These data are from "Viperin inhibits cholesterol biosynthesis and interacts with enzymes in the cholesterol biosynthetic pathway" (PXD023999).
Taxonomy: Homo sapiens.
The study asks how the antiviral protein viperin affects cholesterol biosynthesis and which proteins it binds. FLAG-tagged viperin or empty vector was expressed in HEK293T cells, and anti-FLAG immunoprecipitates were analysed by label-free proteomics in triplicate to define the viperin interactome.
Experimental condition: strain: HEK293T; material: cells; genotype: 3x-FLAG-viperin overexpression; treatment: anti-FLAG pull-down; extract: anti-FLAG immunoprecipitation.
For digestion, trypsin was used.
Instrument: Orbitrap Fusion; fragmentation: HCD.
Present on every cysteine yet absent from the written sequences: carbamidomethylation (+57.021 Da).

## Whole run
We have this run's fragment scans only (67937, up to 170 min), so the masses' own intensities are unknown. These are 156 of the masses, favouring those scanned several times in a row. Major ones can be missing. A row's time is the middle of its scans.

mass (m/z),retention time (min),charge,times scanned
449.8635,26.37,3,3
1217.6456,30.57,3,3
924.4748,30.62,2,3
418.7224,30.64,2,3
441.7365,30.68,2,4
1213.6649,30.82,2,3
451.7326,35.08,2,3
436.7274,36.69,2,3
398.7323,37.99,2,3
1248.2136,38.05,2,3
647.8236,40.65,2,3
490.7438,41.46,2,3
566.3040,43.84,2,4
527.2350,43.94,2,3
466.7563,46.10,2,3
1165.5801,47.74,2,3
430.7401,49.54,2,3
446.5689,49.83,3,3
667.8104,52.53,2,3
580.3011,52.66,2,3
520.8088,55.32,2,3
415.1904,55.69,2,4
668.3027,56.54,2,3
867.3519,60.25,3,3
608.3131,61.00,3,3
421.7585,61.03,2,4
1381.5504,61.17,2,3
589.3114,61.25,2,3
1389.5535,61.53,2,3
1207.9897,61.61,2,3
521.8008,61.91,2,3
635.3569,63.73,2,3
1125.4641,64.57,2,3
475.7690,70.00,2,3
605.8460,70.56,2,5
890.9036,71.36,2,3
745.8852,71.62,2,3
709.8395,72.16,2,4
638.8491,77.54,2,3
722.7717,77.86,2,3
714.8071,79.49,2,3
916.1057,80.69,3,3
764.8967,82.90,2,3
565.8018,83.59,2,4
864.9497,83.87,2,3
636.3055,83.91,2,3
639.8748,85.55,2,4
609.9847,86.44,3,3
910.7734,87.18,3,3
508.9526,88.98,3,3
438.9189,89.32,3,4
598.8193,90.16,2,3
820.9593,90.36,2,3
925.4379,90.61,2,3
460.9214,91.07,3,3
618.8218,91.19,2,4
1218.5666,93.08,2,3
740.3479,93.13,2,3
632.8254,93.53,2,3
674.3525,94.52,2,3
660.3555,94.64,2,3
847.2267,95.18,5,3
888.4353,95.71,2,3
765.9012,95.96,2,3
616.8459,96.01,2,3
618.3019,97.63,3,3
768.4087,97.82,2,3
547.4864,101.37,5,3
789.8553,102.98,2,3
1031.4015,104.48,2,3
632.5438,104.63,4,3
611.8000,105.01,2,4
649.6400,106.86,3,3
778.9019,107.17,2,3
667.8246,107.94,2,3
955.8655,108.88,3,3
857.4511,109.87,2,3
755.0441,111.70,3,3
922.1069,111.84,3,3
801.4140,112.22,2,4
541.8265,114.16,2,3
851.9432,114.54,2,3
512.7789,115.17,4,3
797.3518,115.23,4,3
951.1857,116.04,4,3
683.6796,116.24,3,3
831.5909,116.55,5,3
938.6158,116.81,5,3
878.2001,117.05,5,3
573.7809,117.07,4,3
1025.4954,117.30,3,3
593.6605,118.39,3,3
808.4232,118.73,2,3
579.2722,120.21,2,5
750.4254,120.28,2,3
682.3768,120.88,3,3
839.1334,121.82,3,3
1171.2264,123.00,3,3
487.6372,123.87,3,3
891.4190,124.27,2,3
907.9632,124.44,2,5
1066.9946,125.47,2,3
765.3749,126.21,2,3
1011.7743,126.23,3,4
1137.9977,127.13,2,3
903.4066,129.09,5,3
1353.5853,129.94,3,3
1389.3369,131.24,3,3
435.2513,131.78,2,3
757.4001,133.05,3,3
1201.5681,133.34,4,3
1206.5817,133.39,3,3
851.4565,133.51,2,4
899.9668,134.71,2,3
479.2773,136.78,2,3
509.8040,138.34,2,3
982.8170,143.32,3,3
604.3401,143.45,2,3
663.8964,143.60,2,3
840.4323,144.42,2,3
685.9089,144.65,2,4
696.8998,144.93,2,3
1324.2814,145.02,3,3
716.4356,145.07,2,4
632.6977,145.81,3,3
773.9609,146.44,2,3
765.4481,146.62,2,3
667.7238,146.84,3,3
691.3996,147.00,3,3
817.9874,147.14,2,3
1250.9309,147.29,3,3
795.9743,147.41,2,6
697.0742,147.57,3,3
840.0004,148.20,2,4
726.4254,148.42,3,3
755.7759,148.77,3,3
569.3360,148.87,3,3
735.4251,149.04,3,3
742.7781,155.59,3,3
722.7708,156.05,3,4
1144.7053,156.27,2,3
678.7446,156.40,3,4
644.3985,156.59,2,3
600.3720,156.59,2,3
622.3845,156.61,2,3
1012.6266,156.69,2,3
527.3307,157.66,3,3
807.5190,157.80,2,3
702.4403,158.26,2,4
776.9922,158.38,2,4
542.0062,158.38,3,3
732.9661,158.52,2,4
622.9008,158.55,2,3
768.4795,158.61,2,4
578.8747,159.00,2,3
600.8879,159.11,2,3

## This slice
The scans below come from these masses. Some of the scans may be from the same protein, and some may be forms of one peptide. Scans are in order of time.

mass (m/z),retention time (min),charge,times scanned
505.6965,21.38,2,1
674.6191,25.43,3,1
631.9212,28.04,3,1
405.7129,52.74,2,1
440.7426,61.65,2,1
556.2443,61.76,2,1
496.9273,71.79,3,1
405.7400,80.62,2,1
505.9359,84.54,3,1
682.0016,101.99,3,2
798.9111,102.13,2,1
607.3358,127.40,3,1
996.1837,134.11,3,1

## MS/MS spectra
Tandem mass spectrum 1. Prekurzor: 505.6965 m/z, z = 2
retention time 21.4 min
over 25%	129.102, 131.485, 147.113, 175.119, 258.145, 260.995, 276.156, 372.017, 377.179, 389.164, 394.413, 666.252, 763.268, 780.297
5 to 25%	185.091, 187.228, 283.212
Assignments: y1 at 175.119; y3 at 377.179; y5 at 666.252; y6 at 780.297; y6-NH3 at 763.268
Proposed peptide: ETNCESDR [almost certain, 98%]

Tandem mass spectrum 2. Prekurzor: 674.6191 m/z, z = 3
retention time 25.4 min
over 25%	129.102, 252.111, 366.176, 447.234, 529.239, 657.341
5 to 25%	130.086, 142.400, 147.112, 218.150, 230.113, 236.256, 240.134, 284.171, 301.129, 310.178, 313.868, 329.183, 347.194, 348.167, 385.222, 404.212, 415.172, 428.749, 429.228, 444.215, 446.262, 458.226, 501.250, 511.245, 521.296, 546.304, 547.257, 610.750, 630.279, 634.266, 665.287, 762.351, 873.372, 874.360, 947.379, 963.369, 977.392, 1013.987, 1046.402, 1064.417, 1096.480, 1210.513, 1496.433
Assignments: y1 at 147.112; y2 at 218.150; y3 at 347.194; y4 at 404.212; y6 at 634.266; y7 at 762.351; y17(2+) at 947.379; b3 at 329.183; b4 at 444.215; b6 at 630.279; b8 at 873.372; y1-H2O at 129.102; y1-NH3 at 130.086; b2-H2O at 240.134
Proposed peptide: KEADGEQDEEEKDDGEAK [almost certain, 99%]

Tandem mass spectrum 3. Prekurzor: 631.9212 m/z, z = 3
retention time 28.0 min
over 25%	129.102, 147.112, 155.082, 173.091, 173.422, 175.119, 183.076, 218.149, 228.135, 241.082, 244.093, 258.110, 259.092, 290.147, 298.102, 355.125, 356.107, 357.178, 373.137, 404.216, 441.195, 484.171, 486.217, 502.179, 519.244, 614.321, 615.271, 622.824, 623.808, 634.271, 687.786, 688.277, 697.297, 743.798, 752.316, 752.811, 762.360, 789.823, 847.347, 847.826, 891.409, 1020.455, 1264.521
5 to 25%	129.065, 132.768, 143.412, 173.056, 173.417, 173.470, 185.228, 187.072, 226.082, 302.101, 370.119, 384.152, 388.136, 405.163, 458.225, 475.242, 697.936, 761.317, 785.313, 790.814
Compared with scan 2, the neutral mass is about 128.09 Da lighter. The peaks in common include that scan's y1, y2, y4, y6 and y7. Moved by the same mass: that scan's b6 to 502.179 (b5 here).
Assignments: y1 at 147.112; y2 at 218.149; y4 at 404.216; y5 at 519.244; y6 at 634.271; y7 at 762.360; y8 at 891.409; y9 at 1020.455; y11 at 1264.521; y13(2+) at 761.317; y14(2+) at 789.823; y15(2+) at 847.347; b4 at 373.137; b5 at 502.179; y1-H2O at 129.102; y12-H2O(2+) at 687.786; y12-NH3(2+) at 688.277; y13-H2O(2+) at 752.316; y13-NH3(2+) at 752.811; b2-H2O at 183.076; b3-H2O at 298.102; b4-H2O at 355.125; b5-H2O at 484.171; a2 at 173.091; int(DG) at 173.056; int(AD) at 187.072; int(EE-H2O) at 241.082; int(QD) at 244.093; int(EQ) at 258.110; int(EE) at 259.092; int(DGE) at 302.101; int(EEE) at 388.136
Proposed peptide: EADGEQDEEEKDDGEAK [almost certain, 99%]

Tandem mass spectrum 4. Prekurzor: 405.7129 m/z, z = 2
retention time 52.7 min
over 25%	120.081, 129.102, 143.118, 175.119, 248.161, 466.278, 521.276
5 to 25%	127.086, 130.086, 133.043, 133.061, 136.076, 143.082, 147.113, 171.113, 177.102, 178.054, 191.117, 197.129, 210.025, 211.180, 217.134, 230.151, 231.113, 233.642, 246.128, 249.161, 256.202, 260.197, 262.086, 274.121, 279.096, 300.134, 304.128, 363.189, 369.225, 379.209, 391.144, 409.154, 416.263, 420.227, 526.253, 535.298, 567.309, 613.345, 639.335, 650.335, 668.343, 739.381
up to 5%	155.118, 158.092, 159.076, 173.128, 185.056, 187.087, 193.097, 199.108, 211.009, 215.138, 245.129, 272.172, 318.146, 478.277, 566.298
Assignments: y1 at 147.113; y2 at 260.197; y3 at 420.227; y4 at 521.276; y5 at 668.343; y6 at 739.381; b2 at 143.082; y1-H2O at 129.102; y1-NH3 at 130.086; y5-H2O at 650.335; int(FTC-H2O) at 391.144; int(FTC) at 409.154; immonium F at 120.081; immonium C(cam) at 133.043
Proposed peptide: AAFTCIK [almost certain, 99%]

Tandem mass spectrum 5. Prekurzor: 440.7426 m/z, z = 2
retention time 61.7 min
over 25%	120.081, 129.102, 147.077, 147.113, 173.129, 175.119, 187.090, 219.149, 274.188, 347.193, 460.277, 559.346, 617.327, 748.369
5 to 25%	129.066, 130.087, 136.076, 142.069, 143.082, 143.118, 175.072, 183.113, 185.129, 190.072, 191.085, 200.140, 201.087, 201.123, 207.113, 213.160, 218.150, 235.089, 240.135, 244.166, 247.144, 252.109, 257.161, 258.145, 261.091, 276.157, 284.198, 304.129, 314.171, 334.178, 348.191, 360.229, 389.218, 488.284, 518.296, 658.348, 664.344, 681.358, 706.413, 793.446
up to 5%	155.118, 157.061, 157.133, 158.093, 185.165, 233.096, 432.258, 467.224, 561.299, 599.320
Assignments: y1 at 147.113; y2 at 276.157; y3 at 347.193; y4 at 460.277; y5 at 559.346; y6 at 706.413; y7 at 793.446; b2 at 175.072; y1-H2O at 129.102; y1-NH3 at 130.087; y2-H2O at 258.145; b2-H2O at 157.061; b3-H2O at 304.129; a2 at 147.077; int(VLA) at 284.198; int(LAE) at 314.171; int(SFV) at 334.178; int(FVL) at 360.229; immonium F at 120.081
Proposed peptide: SSFVLAEK [almost certain, 99%]

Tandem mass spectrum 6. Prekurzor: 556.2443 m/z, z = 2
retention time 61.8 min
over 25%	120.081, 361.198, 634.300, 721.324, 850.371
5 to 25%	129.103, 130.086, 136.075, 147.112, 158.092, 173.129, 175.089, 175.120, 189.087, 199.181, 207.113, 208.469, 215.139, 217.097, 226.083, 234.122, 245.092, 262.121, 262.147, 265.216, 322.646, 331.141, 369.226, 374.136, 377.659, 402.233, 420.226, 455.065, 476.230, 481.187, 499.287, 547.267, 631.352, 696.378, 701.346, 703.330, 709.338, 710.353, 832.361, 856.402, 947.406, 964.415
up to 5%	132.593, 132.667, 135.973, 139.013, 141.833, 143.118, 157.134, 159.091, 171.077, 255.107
Assignments: y1 at 175.120; y2 at 361.198; y3 at 476.230; y4 at 547.267; y5 at 634.300; y6 at 721.324; y7 at 850.371; y8 at 964.415; b2 at 262.121; y1-NH3 at 158.092; y6-H2O at 703.330; y7-H2O at 832.361; y8-NH3 at 947.406; b2-NH3 at 245.092; b3-NH3 at 374.136; a2 at 234.122; immonium F at 120.081; immonium W at 159.091
Proposed peptide: FNESSADWR [almost certain, 99%]

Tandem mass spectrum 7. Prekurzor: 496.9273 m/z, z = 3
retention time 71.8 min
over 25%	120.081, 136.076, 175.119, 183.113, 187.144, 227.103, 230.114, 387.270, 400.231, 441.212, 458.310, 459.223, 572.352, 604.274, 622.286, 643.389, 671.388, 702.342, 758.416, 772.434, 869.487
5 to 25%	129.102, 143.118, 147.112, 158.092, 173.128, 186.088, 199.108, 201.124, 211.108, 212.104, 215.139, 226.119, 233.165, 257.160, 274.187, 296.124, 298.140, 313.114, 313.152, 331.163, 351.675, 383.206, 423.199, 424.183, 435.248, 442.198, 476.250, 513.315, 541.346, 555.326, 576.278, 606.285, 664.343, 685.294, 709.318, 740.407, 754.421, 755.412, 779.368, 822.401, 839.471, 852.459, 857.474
Assignments: y1 at 175.119; y3 at 400.231; y4 at 513.315; y4(2+) at 257.160; y6 at 671.388; y7 at 758.416; y1-NH3 at 158.092; y3-NH3 at 383.206; y7-H2O at 740.407; y8-H2O at 839.471
Proposed peptide: STNDTIVSGTLPQR [highly likely, 90%]

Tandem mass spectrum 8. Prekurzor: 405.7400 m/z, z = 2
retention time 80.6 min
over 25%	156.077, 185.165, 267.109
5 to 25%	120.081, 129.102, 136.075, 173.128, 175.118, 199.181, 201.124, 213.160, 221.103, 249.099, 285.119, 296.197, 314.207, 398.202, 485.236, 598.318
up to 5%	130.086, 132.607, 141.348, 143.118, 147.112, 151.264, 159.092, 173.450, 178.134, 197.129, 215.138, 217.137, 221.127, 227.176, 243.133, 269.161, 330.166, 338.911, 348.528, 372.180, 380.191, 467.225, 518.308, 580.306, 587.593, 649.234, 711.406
Assignments: y1 at 156.077; y2 at 285.119; y3 at 398.202; y4 at 485.236; y5 at 598.318; y6 at 711.406; b2 at 213.160; y2-H2O at 267.109; y3-H2O at 380.191; y4-H2O at 467.225; y5-H2O at 580.306; a2 at 185.165; int(LS-CO) at 173.128; int(LL-CO) at 199.181; int(LS) at 201.124; int(LE-CO) at 215.138; int(LL) at 227.176; int(LE) at 243.133; int(LLS-H2O) at 296.197; int(LLS) at 314.207; int(SLE) at 330.166
Proposed peptide: VLLSLEH [almost certain, 99%]

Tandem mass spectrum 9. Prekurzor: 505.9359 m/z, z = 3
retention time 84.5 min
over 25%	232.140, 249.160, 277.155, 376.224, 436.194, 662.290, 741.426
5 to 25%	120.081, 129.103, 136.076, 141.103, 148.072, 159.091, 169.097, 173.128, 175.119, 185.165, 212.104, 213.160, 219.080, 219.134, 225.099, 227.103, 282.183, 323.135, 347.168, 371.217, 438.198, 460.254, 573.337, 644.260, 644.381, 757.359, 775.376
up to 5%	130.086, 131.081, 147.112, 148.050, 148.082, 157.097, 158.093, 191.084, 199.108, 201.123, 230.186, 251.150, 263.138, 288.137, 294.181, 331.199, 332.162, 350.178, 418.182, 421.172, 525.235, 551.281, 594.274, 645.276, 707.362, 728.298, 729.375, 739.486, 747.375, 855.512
Assignments: y1 at 175.119; y2 at 232.140; y3 at 347.168; y4 at 460.254; y5 at 573.337; y7 at 741.426; y7(2+) at 371.217; b2 at 225.099; b4 at 436.194; b6 at 662.290; b7 at 775.376; y1-NH3 at 158.093; b4-H2O at 418.182; b6-NH3(2+) at 323.135; b7-H2O at 757.359; a7 at 747.375; int(PA-CO) at 141.103; int(PA) at 169.097; int(PE-CO) at 199.108; int(PN) at 212.104; int(PE) at 227.103; int(IPA) at 282.183; int(PNPE) at 438.198; int(PNPEI) at 551.281
Proposed peptide: HSPNPEIPALLDGR [almost certain, 99%]

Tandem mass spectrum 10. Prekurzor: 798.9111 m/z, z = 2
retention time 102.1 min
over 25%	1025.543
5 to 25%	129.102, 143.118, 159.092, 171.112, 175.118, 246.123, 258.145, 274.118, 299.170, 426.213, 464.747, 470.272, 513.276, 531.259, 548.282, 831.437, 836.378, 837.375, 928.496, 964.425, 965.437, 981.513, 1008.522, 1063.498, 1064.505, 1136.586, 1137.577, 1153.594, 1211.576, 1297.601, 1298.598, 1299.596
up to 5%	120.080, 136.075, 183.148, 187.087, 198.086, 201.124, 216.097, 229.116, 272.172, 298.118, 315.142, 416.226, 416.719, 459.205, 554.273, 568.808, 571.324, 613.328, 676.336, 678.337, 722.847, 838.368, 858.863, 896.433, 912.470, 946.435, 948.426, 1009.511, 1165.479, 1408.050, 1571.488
Assignments: y1 at 175.118; y2 at 272.172; y4 at 470.272; y5 at 571.324; y7 at 831.437; y7(2+) at 416.226; y8 at 928.496; y8(2+) at 464.747; y9 at 1025.543; y9(2+) at 513.276; y10 at 1153.594; b2 at 171.112; b3 at 258.145; y9-NH3 at 1008.522; y10-NH3 at 1136.586; b4-H2O at 426.213; b5-H2O at 554.273; a2 at 143.118; int(LS) at 201.124; int(SW-CO) at 246.123; int(SW) at 274.118; immonium Y at 136.075; immonium W at 159.092
Proposed peptide: GLSWQPPPYTPTPR [almost certain, 99%]

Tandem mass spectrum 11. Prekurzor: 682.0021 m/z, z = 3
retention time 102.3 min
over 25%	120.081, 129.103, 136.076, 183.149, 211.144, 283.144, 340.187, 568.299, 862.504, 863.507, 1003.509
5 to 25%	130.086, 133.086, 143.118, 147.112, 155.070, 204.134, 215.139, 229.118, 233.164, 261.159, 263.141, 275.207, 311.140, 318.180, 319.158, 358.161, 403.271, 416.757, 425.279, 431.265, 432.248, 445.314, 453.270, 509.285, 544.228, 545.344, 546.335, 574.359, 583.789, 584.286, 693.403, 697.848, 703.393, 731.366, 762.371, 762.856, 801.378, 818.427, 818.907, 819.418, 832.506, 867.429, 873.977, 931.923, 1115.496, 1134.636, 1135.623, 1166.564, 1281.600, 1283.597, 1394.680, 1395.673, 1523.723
Assignments: y1 at 147.112; y2 at 275.207; y4 at 445.314; y5 at 574.359; y6 at 703.393; y7 at 818.427; y9 at 1003.509; y10 at 1166.564; y10(2+) at 583.789; y11 at 1281.600; y12 at 1394.680; y12(2+) at 697.848; y13 at 1523.723; y13(2+) at 762.371; y14(2+) at 818.907; y15(2+) at 867.429; b2 at 311.140; y1-H2O at 129.103; y1-NH3 at 130.086; a2 at 283.144; int(PL-CO) at 183.149; int(PL) at 211.144; int(ID) at 229.118; int(PLE) at 340.187; int(EID) at 358.161; int(PLEI) at 453.270; int(PLEID) at 568.299; int(PLEIDY) at 731.366; immonium F at 120.081; immonium Y at 136.076; y12 M+1 at 1395.673
Proposed peptide: FYPLEIDYGQDEEAVKK [almost certain, 99%]

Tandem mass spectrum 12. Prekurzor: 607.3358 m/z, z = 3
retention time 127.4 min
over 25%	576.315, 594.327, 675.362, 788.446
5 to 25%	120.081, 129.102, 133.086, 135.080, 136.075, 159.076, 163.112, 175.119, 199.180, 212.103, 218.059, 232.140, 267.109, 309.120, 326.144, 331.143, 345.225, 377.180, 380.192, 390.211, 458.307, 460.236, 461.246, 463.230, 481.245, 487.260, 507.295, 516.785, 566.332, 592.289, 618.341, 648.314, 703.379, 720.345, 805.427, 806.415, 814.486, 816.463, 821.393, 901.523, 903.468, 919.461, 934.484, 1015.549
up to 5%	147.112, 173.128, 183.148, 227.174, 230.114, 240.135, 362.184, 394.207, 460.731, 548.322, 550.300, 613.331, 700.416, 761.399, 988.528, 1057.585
Assignments: y1 at 175.119; y2 at 232.140; y3 at 345.225; y4 at 458.307; y5 at 618.341; y6 at 675.362; y7 at 788.446; y8 at 901.523; b2 at 267.109; b3 at 380.192; b4 at 481.245; b5 at 594.327; b7 at 805.427; b8 at 919.461; b8(2+) at 460.236; b9(2+) at 516.785; b3-H2O at 362.184; b4-H2O at 463.230; b5-H2O at 576.315; b7-H2O(2+) at 394.207; a5 at 566.332; int(LI-CO) at 199.180; int(PN) at 212.103; int(GC) at 218.059; int(LI) at 227.174; int(PNN) at 326.144; int(IGC) at 331.143
Proposed peptide: HELTIPNNLIGCIIGR [almost certain, 99%]

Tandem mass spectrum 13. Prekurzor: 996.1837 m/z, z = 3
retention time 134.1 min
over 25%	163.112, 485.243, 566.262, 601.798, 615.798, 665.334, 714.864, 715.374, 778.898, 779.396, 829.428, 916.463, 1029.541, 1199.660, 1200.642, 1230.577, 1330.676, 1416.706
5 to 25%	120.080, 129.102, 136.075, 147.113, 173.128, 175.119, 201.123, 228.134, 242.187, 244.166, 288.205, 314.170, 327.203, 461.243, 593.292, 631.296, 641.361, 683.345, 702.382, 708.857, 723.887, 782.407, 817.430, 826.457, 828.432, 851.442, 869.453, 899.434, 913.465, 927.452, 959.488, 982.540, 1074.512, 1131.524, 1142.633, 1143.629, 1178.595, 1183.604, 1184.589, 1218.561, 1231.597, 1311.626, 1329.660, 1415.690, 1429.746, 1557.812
Assignments: nothing assigned
Proposed peptide: no confident match

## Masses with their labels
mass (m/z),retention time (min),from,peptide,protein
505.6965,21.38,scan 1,ETNCESDR,HUWE1
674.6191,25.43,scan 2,KEADGEQDEEEKDDGEAK,CCAR1
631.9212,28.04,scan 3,EADGEQDEEEKDDGEAK,CCAR1
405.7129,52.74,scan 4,AAFTCIK,HUWE1
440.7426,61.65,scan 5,SSFVLAEK,FASN
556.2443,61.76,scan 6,FNESSADWR,FASN
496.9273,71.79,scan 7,STNDTIVSGTLPQR,FASN
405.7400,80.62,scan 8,VLLSLEH,FASN
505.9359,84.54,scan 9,HSPNPEIPALLDGR,FASN
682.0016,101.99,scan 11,FYPLEIDYGQDEEAVKK,PARP1
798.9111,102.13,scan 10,GLSWQPPPYTPTPR,HUWE1
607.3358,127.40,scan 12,HELTIPNNLIGCIIGR,PCBP1
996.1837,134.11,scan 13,unknown,-

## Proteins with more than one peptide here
- Scans 1, 4 and 10: 3 peptides of E3 ubiquitin-protein ligase HUWE1 (HUWE1, Q7Z6Z7). These scans cover residues 1112-1125, 1248-1254 and 3358-3365 of its 4374 residues.
- Scans 2 and 3: 2 peptides of Cell division cycle and apoptosis regulator protein 1 (CCAR1, Q8IX12). These scans cover residues 606-623 of its 1150 residues.
- Scans 5, 6, 7, 8 and 9: 5 peptides of Fatty acid synthase (FASN, P49327). These scans cover residues 344-350, 360-373, 1800-1808, 2074-2087 and 2107-2114 of its 2511 residues.